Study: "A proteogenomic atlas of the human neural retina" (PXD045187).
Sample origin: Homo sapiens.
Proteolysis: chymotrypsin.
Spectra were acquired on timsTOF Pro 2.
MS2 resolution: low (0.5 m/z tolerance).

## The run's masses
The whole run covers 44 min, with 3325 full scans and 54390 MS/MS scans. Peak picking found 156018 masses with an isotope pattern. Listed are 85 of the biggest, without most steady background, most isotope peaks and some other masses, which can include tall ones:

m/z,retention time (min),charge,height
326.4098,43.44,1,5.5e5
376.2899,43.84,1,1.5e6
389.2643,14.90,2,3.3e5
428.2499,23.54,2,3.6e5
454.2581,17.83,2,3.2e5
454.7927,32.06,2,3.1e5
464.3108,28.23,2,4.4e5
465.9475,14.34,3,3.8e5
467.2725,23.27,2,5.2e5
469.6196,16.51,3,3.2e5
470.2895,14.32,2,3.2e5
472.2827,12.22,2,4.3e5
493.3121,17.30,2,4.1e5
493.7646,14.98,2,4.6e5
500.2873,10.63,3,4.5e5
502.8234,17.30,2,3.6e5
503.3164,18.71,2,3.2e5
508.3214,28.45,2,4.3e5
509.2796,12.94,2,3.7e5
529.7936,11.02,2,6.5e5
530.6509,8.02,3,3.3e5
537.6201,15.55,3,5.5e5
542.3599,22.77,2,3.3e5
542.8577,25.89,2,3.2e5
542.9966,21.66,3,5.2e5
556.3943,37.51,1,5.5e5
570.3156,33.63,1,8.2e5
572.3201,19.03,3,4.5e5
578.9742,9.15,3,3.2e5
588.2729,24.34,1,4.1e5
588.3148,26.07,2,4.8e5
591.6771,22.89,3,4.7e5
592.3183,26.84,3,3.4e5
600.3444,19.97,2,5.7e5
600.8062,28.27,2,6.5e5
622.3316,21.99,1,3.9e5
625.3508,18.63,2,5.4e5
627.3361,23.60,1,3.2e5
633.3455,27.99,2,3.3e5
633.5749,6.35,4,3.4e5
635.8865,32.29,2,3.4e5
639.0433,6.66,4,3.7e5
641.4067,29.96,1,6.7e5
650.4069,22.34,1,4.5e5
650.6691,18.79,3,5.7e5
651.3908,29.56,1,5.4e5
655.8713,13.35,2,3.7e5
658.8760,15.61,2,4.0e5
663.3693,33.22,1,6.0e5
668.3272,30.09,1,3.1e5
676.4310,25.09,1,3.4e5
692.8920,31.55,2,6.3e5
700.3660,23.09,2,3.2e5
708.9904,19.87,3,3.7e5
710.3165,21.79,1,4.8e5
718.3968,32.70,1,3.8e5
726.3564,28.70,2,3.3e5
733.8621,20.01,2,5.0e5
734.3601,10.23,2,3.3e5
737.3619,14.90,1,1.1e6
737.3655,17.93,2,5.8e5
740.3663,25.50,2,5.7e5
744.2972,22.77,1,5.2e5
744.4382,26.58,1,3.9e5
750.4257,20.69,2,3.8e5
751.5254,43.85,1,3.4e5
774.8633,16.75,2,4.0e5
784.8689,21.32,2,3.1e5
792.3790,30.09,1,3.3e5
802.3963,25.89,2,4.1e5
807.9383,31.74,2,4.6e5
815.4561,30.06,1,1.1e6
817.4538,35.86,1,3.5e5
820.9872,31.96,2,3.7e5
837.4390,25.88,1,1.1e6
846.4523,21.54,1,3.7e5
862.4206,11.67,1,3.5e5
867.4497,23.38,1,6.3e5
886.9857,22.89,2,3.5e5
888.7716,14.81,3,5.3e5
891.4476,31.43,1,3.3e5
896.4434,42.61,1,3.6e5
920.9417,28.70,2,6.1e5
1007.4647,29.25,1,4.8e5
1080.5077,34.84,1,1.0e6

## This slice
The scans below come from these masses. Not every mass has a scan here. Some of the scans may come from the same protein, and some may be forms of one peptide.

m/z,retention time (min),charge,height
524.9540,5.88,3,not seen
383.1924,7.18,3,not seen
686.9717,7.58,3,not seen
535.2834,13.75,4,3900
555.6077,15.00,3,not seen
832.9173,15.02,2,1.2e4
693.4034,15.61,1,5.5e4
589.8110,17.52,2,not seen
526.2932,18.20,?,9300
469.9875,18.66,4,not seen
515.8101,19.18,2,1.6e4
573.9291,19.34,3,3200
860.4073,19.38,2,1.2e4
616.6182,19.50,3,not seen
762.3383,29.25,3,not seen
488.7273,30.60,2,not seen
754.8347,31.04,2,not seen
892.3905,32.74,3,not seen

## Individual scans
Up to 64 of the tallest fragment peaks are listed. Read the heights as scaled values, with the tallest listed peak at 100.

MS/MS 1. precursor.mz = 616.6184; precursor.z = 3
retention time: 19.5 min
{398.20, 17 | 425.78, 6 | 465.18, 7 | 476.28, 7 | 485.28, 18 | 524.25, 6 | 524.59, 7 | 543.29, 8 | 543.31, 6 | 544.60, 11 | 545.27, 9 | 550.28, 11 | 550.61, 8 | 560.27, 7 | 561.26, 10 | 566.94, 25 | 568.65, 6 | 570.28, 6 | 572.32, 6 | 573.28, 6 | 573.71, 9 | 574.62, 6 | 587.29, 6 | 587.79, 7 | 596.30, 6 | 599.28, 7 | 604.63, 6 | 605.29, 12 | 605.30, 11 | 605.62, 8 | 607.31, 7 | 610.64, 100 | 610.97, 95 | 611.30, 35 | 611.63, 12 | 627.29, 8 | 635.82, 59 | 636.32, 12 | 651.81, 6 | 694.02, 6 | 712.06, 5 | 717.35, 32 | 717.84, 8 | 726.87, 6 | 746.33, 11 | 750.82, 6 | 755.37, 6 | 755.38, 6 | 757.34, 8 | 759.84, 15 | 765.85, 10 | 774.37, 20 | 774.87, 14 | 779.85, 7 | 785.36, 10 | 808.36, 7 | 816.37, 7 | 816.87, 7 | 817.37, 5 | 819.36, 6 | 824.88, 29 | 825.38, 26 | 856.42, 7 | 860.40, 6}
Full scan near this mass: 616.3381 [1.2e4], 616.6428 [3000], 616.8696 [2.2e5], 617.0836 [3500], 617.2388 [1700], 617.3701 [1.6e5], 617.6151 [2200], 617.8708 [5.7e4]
Peak annotations:
y5: 627.29
y6 +K: 755.38
y7 +T: 856.42
y8^2 +L: 485.28
y11^2 +GED: 635.82
y12^2 +Y: 717.35
y13^2 +N: 774.37
y14^2 +T: 824.88
b11^2: 611.30
b4-NH3: 398.20
b5-NH3: 561.26
b7-H2O: 746.33
b14-H2O^2: 785.36
a5 or y14^3: 550.28
precursor-H2O^3: 610.64
Possible peptides:
1) QATNYGEDLTKNHDEL, 0.99
Source protein: Reticulocalbin-1 (RCN1, Q15293)

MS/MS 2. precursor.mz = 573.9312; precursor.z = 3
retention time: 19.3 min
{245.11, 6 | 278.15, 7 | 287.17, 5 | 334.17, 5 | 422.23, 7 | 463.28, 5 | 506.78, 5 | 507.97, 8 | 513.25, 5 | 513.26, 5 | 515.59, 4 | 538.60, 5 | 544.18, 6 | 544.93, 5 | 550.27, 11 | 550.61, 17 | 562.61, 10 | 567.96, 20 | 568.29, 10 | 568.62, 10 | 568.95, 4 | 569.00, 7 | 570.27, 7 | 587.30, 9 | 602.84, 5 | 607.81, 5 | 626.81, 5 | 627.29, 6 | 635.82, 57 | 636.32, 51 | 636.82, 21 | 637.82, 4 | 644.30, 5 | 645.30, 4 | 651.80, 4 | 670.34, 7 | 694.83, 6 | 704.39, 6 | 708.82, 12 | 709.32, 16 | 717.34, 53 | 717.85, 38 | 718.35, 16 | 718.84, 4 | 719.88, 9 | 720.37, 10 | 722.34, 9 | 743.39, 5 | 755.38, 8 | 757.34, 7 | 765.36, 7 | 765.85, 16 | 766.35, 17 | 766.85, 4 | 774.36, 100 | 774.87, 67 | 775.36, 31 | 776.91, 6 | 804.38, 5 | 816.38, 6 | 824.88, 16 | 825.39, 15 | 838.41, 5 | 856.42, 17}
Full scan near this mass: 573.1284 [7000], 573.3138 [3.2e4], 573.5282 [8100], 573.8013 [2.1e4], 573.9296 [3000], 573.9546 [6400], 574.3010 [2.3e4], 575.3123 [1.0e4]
Relative to scan 1, the neutral mass is about 128.06 Da lighter. Recurring here: scan 1's y5, y6, y7, y11^2, y12^2, y13^2 and y14^2.
Peak annotations:
y4: 513.25
y5 +N: 627.29
y6 +K: 755.38
y7 +T: 856.42
y11^2: 635.82
y12^2 +Y: 717.34
y13^2 +N: 774.36
y14^2 +T: 824.88
y14^3: 550.61
b3 +ATN: 287.17
precursor-H2O^3: 567.96
Possible peptides:
1) ATNYGEDLTKNHDEL, 0.99
Source protein: Reticulocalbin-1 (RCN1, Q15293)

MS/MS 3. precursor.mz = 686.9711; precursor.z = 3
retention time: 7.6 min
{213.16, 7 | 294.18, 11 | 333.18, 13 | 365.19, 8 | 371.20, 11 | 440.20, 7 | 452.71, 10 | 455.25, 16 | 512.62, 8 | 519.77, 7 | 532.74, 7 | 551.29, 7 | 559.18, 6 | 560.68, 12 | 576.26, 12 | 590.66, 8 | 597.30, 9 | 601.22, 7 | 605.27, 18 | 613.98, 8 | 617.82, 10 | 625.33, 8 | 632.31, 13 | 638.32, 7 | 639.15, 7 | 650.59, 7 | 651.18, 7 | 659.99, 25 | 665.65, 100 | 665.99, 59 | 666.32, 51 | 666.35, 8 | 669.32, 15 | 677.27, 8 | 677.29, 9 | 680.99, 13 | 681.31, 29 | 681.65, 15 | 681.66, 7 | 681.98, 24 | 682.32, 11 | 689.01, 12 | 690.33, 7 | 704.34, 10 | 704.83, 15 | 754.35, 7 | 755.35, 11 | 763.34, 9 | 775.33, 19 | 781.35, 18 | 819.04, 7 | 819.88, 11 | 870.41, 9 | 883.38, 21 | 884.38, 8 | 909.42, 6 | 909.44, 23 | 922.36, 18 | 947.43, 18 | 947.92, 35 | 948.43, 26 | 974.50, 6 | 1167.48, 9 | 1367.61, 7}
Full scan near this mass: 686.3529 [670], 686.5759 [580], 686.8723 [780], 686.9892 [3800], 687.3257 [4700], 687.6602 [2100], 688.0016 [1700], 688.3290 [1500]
Peak annotations:
y2 +KM[Oxidation]: 294.18
y4 +QE: 551.29
y6 +ET: 781.35
y7 +K: 909.44
y7^2: 455.25
y8^2 +E: 519.77
y11 +TEV: 1367.61
b6: 605.27
b9 +STE: 922.36
b13^2: 704.34
b15^2 +TQ: 819.04
b16^2 +E: 883.38
b17^2 +K: 947.92
b17^3: 632.31
y6-H2O: 763.34
b8-H2O: 775.33
b9-H2O^2: 452.71
precursor-H2O^3: 681.31
Possible peptides:
1) GSRGSC[Carbamidomethyl]STEVEKETQEKM[Oxidation], 0.99
Source protein: V-type proton ATPase subunit G 1 (ATP6V1G1, O75348)

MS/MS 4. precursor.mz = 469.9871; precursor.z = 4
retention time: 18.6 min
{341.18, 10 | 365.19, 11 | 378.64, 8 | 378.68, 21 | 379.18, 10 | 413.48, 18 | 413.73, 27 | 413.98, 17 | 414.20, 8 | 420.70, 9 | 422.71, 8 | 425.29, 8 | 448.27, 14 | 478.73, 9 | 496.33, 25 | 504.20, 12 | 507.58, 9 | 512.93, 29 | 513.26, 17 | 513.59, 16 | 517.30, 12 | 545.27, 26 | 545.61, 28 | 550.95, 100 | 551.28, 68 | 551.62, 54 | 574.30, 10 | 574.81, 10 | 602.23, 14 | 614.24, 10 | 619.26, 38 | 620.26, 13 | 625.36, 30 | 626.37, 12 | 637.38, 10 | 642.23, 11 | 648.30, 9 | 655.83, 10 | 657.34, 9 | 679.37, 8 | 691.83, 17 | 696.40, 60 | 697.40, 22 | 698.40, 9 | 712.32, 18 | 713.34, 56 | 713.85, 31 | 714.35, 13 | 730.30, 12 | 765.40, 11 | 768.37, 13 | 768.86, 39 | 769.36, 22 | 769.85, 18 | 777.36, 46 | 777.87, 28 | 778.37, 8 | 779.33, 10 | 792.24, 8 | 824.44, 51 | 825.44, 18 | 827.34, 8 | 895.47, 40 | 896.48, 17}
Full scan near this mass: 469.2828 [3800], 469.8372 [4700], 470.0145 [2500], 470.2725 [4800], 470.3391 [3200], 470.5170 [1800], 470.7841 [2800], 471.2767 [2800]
Peak annotations:
y3 +RHL: 425.29
y4 +A: 496.33
y5 +E: 625.36
y6 +A: 696.40
y7 +Q: 824.44
y8 +A: 895.47
y8^2: 448.27
y10^2 +DH: 574.30
y11^2 +Y: 655.83
y12^2 +D: 713.34
y13^2 +Q: 777.36
y14^3 +P: 550.95
b6: 730.30
y6-NH3: 679.37
y5 13C: 626.37
y6 13C: 697.40
y7 13C: 825.44
y8 13C: 896.48
Possible peptides:
1) ILPQDYDHAQAEARHL, 0.99
Source protein: Reticulocalbin-1 (RCN1, Q15293)

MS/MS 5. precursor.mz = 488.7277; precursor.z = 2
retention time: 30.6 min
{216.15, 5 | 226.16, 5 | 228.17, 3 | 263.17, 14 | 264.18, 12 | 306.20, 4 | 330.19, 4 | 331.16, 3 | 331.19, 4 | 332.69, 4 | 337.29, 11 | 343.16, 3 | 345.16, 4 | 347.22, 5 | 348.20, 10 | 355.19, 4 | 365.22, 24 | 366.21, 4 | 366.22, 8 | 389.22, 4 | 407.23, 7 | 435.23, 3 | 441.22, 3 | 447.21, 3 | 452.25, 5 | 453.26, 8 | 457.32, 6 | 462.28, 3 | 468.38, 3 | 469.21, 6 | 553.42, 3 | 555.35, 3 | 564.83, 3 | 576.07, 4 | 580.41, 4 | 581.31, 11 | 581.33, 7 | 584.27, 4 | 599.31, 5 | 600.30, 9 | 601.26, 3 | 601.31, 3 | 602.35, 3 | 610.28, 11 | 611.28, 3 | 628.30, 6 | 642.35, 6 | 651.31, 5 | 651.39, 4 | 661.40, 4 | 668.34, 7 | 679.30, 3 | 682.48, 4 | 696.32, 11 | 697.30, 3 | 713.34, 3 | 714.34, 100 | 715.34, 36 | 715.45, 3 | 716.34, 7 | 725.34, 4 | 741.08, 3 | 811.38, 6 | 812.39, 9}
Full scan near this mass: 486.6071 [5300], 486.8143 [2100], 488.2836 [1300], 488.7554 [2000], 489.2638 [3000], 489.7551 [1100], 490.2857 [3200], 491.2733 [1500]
Peak annotations:
y2 +PF: 263.17
b2 +NL: 228.17
b3 +H: 365.22
b4 +S: 452.25
b5 +F: 599.31
b6 +D: 714.34
b7 +P: 811.38
b3-H2O: 347.22
b3-NH3: 348.20
b4-NH3: 435.23
b5-H2O: 581.31
b6-H2O: 696.32
a3: 337.29
b3 13C: 366.21
b6 13C: 715.34
Possible peptides:
1) NLHSFDPF, 0.99
Source protein: Eukaryotic translation initiation factor 1 (EIF1, P41567)

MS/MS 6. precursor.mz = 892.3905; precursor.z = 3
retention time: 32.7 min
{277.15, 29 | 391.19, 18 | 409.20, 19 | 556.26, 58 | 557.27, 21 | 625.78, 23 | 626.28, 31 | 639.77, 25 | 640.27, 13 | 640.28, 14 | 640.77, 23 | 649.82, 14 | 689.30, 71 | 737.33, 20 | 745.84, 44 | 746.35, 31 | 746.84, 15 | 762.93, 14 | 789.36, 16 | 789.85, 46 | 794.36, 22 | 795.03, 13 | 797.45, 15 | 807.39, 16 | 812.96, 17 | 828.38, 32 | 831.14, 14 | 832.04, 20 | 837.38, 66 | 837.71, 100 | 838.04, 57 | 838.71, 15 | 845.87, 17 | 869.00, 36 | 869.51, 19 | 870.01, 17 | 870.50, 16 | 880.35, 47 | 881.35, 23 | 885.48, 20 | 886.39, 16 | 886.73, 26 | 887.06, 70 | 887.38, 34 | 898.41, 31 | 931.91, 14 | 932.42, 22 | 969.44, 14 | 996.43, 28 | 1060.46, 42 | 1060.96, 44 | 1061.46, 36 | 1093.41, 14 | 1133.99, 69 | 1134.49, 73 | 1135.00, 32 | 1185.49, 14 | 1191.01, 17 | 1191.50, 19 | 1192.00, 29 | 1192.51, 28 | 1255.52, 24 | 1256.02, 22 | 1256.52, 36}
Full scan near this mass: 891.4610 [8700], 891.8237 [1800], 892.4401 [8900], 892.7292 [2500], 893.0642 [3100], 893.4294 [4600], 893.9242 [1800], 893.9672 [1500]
Peak annotations:
y3 +NEF: 409.20
y4 +F: 556.26
y7 +REQ: 969.44
y9 +SE: 1185.49
y10^2 +L: 649.82
y14^2: 898.41
b8: 880.35
b11^2 +PDW: 639.77
b12^2 +V: 689.30
b13^2 +L: 745.84
b14^2 +S: 789.36
b16^2 +ER: 931.91
b17^2 +E: 996.43
b18^2 +Q: 1060.96
b19^2 +F: 1134.49
b20^2 +N: 1191.50
b21^2 +E: 1255.52
b21^3: 837.71
y2-H2O: 277.15
y3-H2O: 391.19
precursor-H2O^3: 886.73
y4 13C: 557.27
b8 13C: 881.35
Possible peptides:
1) SHEENGPEPDWVLSEREQFNEF, 0.99
Source protein: Reticulocalbin-1 (RCN1, Q15293)

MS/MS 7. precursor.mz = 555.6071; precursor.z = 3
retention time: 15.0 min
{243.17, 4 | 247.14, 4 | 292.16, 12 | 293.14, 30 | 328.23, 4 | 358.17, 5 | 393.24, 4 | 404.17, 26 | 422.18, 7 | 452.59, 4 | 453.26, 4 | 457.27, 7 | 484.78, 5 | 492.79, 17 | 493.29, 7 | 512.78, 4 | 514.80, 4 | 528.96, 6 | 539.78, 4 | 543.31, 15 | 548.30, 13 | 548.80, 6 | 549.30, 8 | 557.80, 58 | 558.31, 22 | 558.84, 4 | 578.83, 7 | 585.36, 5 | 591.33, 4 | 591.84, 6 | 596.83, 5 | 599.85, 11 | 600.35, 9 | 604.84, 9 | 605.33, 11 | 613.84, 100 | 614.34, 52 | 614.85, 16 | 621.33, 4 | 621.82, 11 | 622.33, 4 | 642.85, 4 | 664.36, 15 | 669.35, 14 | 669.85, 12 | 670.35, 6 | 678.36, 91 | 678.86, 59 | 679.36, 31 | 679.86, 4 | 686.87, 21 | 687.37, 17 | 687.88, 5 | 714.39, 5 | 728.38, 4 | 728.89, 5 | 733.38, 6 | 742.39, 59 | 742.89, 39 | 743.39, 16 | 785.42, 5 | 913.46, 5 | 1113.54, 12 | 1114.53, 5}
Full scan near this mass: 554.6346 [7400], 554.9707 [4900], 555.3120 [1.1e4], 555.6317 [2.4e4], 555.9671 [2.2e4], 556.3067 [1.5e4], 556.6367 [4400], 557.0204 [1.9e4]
Peak annotations:
b3 +KQA: 328.23
b5 +KE: 585.36
b6 +E: 714.39
b7 +A: 785.42
b7^2: 393.24
b8 +Q: 913.46
b8^2: 457.27
b9^2 +A: 492.79
b10 +E: 1113.54
b11^2 +I: 613.84
b12^2 +E: 678.36
b13^2 +Q: 742.39
y2-H2O: 292.16
y3-NH3: 422.18
y5-NH3: 664.36
b10-H2O^2: 548.30
b11-H2O^2: 604.84
b5^2 or y2-NH3: 293.14
y11^2 or b12-H2O^2: 669.35
b10 13C: 1114.53
Possible peptides:
1) KQAKEEAQAEIEQY, 0.99
Source protein: V-type proton ATPase subunit G 1 (ATP6V1G1, O75348)

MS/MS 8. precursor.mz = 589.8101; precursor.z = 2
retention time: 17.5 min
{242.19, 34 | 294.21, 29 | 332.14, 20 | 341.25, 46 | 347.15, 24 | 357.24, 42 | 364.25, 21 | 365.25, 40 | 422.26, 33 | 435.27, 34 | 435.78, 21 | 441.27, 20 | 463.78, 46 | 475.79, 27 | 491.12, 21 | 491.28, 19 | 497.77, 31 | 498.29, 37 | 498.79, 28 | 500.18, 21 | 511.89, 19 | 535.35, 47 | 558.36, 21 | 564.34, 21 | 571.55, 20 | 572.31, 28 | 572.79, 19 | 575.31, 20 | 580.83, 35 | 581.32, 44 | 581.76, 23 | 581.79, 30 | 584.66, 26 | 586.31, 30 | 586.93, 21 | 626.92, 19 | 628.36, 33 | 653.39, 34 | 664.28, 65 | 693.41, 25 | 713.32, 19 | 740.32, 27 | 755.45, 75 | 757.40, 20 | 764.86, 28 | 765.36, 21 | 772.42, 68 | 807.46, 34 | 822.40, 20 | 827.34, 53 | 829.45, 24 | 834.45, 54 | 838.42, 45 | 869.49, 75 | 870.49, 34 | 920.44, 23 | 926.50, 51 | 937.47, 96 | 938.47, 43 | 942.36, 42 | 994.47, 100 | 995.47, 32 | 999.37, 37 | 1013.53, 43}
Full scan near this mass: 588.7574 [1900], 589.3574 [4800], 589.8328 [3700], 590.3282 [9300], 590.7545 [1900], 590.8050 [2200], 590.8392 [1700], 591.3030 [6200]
Peak annotations:
y7: 653.39
y9 +KG: 838.42
y10 +V: 937.47
b2 +LQ: 242.19
b3 +V: 341.25
b8: 755.45
b9 +N: 869.49
b10 +G: 926.50
b11 +S: 1013.53
y10-NH3: 920.44
a4: 441.27
precursor-H2O^2: 580.83
b9 13C: 870.49
y10 13C: 938.47
Possible peptides:
1) LQVKGTGANGSF, 0.99
Source protein: Histone H1.10 (H1-10, Q92522)

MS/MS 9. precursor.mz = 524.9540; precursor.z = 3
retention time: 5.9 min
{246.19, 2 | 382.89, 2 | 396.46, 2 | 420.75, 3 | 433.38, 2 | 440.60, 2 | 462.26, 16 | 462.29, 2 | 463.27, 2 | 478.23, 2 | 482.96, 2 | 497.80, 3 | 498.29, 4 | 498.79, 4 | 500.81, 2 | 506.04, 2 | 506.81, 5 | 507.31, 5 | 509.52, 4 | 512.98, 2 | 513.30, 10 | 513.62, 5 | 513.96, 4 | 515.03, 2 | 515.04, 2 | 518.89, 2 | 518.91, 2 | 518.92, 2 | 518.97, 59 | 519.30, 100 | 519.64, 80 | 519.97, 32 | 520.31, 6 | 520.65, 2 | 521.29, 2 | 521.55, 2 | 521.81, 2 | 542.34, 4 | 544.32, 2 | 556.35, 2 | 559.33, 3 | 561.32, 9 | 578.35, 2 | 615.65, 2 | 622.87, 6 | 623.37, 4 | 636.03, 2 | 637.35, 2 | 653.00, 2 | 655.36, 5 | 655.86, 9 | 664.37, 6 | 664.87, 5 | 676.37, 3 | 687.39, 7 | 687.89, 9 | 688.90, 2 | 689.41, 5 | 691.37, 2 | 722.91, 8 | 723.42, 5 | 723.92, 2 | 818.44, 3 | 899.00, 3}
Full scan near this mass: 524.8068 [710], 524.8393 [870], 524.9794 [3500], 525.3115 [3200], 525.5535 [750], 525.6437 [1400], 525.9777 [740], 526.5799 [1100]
Peak annotations:
y2 +AR: 246.19
y4 +SE: 462.26
y5 +V: 561.32
y6 +K: 689.41
y7 +E: 818.44
precursor-H2O^3: 519.30
Possible peptides:
1) QAEKRAAEKVSEAR, 0.99
Source protein: V-type proton ATPase subunit G 1 (ATP6V1G1, O75348)

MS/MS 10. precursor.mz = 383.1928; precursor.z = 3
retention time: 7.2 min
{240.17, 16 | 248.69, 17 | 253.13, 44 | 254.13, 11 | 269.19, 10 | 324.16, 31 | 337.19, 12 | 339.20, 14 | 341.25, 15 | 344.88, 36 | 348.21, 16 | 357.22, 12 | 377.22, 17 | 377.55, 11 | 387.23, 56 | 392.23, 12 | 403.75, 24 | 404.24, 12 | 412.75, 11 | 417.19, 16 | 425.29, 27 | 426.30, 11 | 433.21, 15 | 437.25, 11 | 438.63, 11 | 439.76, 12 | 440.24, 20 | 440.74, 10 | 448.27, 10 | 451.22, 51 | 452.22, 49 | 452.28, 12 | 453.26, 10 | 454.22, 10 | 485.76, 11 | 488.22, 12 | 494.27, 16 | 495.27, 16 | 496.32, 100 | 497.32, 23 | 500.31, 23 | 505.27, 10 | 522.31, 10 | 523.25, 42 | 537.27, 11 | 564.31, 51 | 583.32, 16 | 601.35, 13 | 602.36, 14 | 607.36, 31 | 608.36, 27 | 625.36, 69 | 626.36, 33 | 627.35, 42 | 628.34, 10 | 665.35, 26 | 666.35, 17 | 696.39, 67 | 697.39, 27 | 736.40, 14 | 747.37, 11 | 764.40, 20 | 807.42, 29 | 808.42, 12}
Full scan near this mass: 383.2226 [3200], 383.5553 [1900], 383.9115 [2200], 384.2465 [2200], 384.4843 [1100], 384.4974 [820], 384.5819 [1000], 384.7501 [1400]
Compared with scan 4, the neutral mass is about 729.36 Da lighter. The peaks in common include that scan's y3, y4, y5, y6 and y8^2. Moved by the same mass, divided by the ion's charge: scan 4's y13^2 to 412.75 (y7^2 here).
Peak annotations:
y2 +HL: 269.19
y3 +R: 425.29
y4 +A: 496.32
y5 +E: 625.36
y6 +A: 696.39
y7^2 +Q: 412.75
y8^2 +A: 448.27
y9^3 +H: 344.88
b2 +DH: 253.13
b3 +A: 324.16
b5 +QA: 523.25
b8^2 +EAR: 440.24
b5-H2O: 505.27
y4 13C: 497.32
y5 13C: 626.36
y6 13C: 697.39
Possible peptides:
1) DHAQAEARHL, 0.99
Source protein: Reticulocalbin-1 (RCN1, Q15293)

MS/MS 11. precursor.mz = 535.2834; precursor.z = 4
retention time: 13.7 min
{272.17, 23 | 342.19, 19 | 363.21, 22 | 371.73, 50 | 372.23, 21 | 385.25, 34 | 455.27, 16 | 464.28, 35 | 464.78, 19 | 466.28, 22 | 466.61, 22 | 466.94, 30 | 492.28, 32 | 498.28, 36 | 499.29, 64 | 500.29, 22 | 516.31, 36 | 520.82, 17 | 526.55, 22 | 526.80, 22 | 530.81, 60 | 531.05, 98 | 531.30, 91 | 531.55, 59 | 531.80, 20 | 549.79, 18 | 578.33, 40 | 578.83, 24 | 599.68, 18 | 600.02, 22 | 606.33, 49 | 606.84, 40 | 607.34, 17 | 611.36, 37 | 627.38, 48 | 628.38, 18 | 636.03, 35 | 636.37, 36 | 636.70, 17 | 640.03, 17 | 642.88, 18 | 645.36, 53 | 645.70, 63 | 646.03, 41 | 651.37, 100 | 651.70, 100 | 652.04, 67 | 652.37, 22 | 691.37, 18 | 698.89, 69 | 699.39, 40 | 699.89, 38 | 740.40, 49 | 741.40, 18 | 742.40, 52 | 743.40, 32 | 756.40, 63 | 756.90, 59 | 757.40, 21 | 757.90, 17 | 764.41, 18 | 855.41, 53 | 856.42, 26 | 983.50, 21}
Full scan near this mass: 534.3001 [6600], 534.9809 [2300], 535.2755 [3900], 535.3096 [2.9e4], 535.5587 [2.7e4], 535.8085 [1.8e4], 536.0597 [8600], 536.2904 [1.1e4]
Peak annotations:
y2 +HW: 342.19
y3 +R: 498.28
y4 +I: 611.36
y5 +E: 740.40
y6 +D: 855.41
y7 +K: 983.50
y8^2 +D: 549.79
y9^2 +L: 606.33
y11^2 +GK: 698.89
y12^2 +D: 756.40
b2 +RD: 272.17
b3 +L: 385.25
b4 +N: 499.29
b5 +K: 627.38
b6 +D: 742.40
b6^2: 371.73
b8^2 +GK: 464.28
b9^2 +L: 520.82
b10^2 +D: 578.33
b13^2 +KDE: 764.41
b15^3 +IR: 600.02
b16^3 +H: 645.70
b8-H2O^2: 455.27
precursor-H2O^4: 531.05
b4 13C: 500.29
b5 13C: 628.38
y5 13C: 741.40
b6 13C: 743.40
y6 13C: 856.42
Possible peptides:
1) RDLNKDGKLDKDEIRHW, 0.99
Source protein: Reticulocalbin-1 (RCN1, Q15293)

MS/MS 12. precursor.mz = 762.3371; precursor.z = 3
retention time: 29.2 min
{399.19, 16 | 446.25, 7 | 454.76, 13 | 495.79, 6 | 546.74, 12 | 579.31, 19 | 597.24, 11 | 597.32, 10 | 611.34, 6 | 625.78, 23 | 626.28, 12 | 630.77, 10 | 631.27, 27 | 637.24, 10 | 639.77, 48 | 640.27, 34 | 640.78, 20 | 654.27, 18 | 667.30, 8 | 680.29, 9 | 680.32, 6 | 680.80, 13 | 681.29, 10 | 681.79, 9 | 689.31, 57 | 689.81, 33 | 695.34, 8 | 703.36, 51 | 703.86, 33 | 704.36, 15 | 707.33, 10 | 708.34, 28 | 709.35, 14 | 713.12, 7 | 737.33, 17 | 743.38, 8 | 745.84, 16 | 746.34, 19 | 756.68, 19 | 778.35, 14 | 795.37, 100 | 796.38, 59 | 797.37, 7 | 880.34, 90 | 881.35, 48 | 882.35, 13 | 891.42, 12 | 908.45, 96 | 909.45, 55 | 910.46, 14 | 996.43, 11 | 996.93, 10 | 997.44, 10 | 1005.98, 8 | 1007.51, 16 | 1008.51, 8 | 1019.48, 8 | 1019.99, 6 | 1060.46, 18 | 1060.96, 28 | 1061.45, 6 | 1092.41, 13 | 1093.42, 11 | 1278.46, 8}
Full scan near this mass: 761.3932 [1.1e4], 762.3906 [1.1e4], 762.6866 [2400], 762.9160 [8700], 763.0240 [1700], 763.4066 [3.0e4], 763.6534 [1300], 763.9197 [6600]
Relative to scan 6, this peptide measures about 390.16 Da lighter. The peaks in common include scan 6's b8, b11^2, b12^2, b13^2, b17^2 and b18^2. Shifted by that mass, divided by the ion's charge: scan 6's y7 to 579.31 (y4 here), y9 to 795.37 (y6 here), y10^2 to 454.76 (y7^2 here), y14^2 to 703.36 (y11^2 here).
Peak annotations:
y4: 579.31
y5 +E: 708.34
y6 +S: 795.37
y7 +L: 908.45
y7^2: 454.76
y8 +V: 1007.51
y11^2 +PDW: 703.36
b5: 597.24
b6 +G: 654.27
b8 +PE: 880.34
b10 +PD: 1092.41
b10^2: 546.74
b11 +W: 1278.46
b11^2: 639.77
b12^2 +V: 689.31
b13^2 +L: 745.84
b17^2: 996.43
b18^2 +Q: 1060.96
y6-NH3: 778.35
y7-NH3: 891.42
b6-NH3: 637.24
b11-H2O^2: 630.77
b12-H2O^2: 680.29
a6: 626.28
precursor-H2O^3: 756.68
y5 13C: 709.35
y6 13C: 796.38
b8 13C: 881.35
y7 13C: 909.45
y8 13C: 1008.51
b10 13C: 1093.42
Possible peptides:
1) SHEENGPEPDWVLSEREQF, 0.99
Source protein: Reticulocalbin-1 (RCN1, Q15293)

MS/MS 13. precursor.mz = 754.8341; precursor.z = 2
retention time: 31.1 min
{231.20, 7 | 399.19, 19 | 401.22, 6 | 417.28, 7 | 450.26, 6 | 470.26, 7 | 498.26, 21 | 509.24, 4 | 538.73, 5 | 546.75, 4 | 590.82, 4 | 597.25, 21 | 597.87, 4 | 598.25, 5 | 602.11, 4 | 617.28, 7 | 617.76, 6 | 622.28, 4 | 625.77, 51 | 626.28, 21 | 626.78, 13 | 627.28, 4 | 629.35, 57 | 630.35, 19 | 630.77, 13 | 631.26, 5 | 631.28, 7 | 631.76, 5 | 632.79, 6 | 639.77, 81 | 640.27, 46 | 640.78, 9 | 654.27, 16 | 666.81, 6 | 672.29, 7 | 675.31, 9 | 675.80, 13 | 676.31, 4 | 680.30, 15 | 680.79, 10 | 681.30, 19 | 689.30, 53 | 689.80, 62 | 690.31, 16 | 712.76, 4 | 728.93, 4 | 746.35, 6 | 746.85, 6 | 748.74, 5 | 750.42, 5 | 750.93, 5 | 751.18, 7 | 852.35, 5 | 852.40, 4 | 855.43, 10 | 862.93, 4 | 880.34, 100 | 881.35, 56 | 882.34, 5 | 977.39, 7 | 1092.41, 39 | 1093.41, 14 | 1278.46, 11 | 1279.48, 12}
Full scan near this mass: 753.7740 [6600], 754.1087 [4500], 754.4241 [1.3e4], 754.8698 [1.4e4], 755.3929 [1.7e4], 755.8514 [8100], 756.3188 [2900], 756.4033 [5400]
Against scan 12, the neutral mass is about 776.34 Da lighter. Recurring here: scan 12's b5, b6, b8, b10, b11, b11^2 and b12^2. Moved by the same mass: that scan's y8 to 231.20 (y2 here).
Peak annotations:
y2 +VL: 231.20
y3 +W: 417.28
y5 +PD: 629.35
y7 +PE: 855.43
b5: 597.25
b6 +G: 654.27
b7 +P: 751.18
b8 +E: 880.34
b9 +P: 977.39
b10 +D: 1092.41
b11 +W: 1278.46
b11^2: 639.77
b12^2 +V: 689.30
y3-H2O: 399.19
b11-H2O^2: 630.77
b12-H2O^2: 680.30
a6: 626.28
a8: 852.35
y5 13C: 630.35
b8 13C: 881.35
b10 13C: 1093.41
Possible peptides:
1) SHEENGPEPDWVL, 0.99
Source protein: Reticulocalbin-1 (RCN1, Q15293)

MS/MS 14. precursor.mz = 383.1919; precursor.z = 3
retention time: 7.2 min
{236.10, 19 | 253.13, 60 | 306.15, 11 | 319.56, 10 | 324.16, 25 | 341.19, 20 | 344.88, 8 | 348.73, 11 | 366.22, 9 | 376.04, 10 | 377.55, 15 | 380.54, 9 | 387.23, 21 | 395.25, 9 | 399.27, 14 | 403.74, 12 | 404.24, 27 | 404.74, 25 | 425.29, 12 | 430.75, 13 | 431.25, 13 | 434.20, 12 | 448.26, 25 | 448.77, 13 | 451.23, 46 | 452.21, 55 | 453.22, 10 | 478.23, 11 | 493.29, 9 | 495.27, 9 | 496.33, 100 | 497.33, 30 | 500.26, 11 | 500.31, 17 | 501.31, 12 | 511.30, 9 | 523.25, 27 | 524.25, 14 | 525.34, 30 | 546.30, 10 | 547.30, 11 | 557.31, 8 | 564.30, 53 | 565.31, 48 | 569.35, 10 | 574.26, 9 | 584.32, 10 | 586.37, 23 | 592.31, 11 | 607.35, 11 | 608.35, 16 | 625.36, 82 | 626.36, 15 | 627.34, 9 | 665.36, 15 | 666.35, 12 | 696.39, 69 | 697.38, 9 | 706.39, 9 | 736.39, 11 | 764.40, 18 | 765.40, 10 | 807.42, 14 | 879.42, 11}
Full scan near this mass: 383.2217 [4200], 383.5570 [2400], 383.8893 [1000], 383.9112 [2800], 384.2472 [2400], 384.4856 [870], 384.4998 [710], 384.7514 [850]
The same precursor as scan 10 and at about the same time. Shared peaks include that scan's b2, b3, b5, y3, y4, y5, y6 and y8^2.
Peak annotations:
y3 +RHL: 425.29
y4 +A: 496.33
y5 +E: 625.36
y6 +A: 696.39
y6^2: 348.73
y8^2 +AQ: 448.26
b2 +DH: 253.13
b3 +A: 324.16
b4 +Q: 452.21
b5 +A: 523.25
b8 +EAR: 879.42
b3-H2O: 306.15
b4-H2O: 434.20
b4 13C: 453.22
y4 13C: 497.33
y5 13C: 626.36
y6 13C: 697.38
Possible peptides:
1) DHAQAEARHL, 0.99
Source protein: Reticulocalbin-1 (RCN1, Q15293)

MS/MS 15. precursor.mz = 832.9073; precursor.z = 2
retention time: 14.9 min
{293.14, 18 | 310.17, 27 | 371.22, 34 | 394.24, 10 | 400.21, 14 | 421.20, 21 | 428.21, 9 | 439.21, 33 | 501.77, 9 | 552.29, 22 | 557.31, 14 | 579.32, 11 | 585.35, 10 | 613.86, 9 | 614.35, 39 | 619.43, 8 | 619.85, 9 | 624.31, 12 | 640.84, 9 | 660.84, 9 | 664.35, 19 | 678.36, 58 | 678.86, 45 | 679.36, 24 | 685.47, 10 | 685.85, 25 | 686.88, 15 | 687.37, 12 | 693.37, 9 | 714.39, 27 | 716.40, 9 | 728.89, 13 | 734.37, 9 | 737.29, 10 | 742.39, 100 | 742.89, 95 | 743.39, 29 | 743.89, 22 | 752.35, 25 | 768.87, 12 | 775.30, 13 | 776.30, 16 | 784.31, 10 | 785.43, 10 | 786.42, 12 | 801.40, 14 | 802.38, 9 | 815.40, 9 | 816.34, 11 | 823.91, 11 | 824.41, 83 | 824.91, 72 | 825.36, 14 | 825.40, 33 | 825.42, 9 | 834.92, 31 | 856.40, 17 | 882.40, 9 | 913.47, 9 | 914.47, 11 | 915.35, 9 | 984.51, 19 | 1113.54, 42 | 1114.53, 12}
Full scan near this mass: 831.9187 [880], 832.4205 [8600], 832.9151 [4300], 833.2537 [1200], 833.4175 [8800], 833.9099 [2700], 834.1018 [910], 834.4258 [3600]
The same neutral mass as scan 7, at another charge and at about the same time. The peaks in common include scan 7's b5, b6, b7, b8, b10, b12^2 and b13^2.
Peak annotations:
y3 +EQY: 439.21
y4 +I: 552.29
y6 +AE: 752.35
y13^2: 768.87
b5: 585.35
b6 +E: 714.39
b7 +A: 785.43
b8 +Q: 913.47
b9 +A: 984.51
b10 +E: 1113.54
b12^2 +IE: 678.36
b13^2 +Q: 742.39
y2-NH3: 293.14
y3-H2O: 421.20
y6-H2O: 734.37
a5: 557.31
y2 or b3-H2O: 310.17
precursor-H2O^2: 823.91
b10 13C: 1114.53
Possible peptides:
1) KQAKEEAQAEIEQY, 0.99
Source protein: V-type proton ATPase subunit G 1 (ATP6V1G1, O75348)

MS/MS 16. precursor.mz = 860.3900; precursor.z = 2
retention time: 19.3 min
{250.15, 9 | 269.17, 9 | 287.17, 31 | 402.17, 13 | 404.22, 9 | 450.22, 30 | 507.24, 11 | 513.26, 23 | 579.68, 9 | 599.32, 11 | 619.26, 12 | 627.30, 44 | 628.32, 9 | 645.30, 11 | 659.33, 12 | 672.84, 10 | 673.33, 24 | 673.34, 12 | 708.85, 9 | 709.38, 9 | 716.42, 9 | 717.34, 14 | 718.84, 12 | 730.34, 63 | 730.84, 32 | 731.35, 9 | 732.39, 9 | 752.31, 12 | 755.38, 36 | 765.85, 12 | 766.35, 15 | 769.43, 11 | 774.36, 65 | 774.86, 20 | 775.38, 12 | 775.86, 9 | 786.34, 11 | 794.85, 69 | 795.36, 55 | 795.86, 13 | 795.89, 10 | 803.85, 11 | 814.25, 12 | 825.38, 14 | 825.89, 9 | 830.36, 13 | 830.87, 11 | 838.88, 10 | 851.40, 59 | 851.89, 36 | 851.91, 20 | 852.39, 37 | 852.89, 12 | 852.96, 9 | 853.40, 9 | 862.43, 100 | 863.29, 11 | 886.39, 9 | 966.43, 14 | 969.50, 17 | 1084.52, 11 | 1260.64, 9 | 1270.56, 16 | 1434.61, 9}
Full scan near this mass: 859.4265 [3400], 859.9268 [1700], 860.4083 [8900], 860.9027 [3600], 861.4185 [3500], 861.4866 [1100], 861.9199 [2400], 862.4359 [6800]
Same neutral mass as scan 2, in a different charge state and at about the same time. Recurring here: scan 2's b3, y4, y5, y6, y12^2 and y13^2.
Peak annotations:
y4: 513.26
y5 +N: 627.30
y6 +K: 755.38
y8 +LT: 969.50
y9 +D: 1084.52
y11 +GE: 1270.56
y12^2 +Y: 717.34
y13^2 +N: 774.36
b3 +ATN: 287.17
b4 +Y: 450.22
b5 +G: 507.24
b12^2: 672.84
b13^2 +D: 730.34
b14^2 +E: 794.85
b3-H2O: 269.17
b6-NH3: 619.26
precursor-H2O^2: 851.40
y5 13C: 628.32
Possible peptides:
1) ATNYGEDLTKNHDEL, 0.98
Source protein: Reticulocalbin-1 (RCN1, Q15293)

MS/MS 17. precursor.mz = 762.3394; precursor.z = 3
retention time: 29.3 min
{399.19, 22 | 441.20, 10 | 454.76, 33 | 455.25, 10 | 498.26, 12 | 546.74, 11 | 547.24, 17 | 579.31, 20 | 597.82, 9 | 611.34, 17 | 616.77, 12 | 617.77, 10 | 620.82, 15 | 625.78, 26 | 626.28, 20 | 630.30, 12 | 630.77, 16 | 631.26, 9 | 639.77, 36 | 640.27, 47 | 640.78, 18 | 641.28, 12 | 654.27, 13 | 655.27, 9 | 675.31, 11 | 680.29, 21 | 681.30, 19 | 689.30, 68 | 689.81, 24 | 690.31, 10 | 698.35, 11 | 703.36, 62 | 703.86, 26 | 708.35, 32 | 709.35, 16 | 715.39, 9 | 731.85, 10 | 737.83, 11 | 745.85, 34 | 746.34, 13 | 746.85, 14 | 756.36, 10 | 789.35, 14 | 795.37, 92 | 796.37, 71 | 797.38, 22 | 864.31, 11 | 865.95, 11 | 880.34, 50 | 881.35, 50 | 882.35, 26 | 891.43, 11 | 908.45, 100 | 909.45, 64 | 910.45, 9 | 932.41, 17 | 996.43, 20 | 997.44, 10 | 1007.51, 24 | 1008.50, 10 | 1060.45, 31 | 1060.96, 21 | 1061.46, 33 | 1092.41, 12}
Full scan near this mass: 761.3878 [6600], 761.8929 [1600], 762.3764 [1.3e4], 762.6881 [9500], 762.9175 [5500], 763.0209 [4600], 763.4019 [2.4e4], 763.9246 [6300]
The same precursor as scan 12 and at about the same time. The peaks in common include scan 12's b17^2, y4, y5, y6, y7, y7^2, y8 and y11^2.
Peak annotations:
y4: 579.31
y5 +E: 708.35
y6 +S: 795.37
y7 +L: 908.45
y7^2: 454.76
y8 +V: 1007.51
y11^2 +PDW: 703.36
b6: 654.27
b8 +PE: 880.34
b10 +PD: 1092.41
b10^2: 546.74
b11^2 +W: 639.77
b12^2 +V: 689.30
b13^2 +L: 745.85
b14^2 +S: 789.35
b16^2 +ER: 932.41
b17^2 +E: 996.43
b18^2 +Q: 1060.45
y7-NH3: 891.43
a6: 626.28
precursor-H2O^3: 756.36
y5 13C: 709.35
y7 13C: 909.45
y8 13C: 1008.50
Possible peptides:
1) SHEENGPEPDWVLSEREQF, 0.99
Source protein: Reticulocalbin-1 (RCN1, Q15293)

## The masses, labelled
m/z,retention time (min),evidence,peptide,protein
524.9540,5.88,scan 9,QAEKRAAEKVSEAR,ATP6V1G1
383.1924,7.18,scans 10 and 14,DHAQAEARHL,RCN1
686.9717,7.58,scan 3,GSRGSC[Carbamidomethyl]STEVEKETQEKM[Oxidation],ATP6V1G1
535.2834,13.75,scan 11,RDLNKDGKLDKDEIRHW,RCN1
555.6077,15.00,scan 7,KQAKEEAQAEIEQY,ATP6V1G1
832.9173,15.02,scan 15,KQAKEEAQAEIEQY,ATP6V1G1
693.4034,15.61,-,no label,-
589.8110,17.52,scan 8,LQVKGTGANGSF,H1-10
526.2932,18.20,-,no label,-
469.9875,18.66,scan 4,ILPQDYDHAQAEARHL,RCN1
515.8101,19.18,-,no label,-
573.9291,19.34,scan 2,ATNYGEDLTKNHDEL,RCN1
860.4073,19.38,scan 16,ATNYGEDLTKNHDEL,RCN1
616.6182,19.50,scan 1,QATNYGEDLTKNHDEL,RCN1
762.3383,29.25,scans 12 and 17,SHEENGPEPDWVLSEREQF,RCN1
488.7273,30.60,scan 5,NLHSFDPF,EIF1
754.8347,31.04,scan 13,SHEENGPEPDWVL,RCN1
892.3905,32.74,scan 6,SHEENGPEPDWVLSEREQFNEF,RCN1

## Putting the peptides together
- Scans 1, 2, 4, 6, 10, 11, 12, 13, 14, 16 and 17: 8 peptides of Reticulocalbin-1 (RCN1, Q15293). These scans cover residues 234-288 and 316-331 of its 331 residues.
- Scans 3, 7, 9 and 15: 3 peptides of V-type proton ATPase subunit G 1 (ATP6V1G1, O75348). These scans cover residues 13-26, 34-47 and 64-81 of its 118 residues.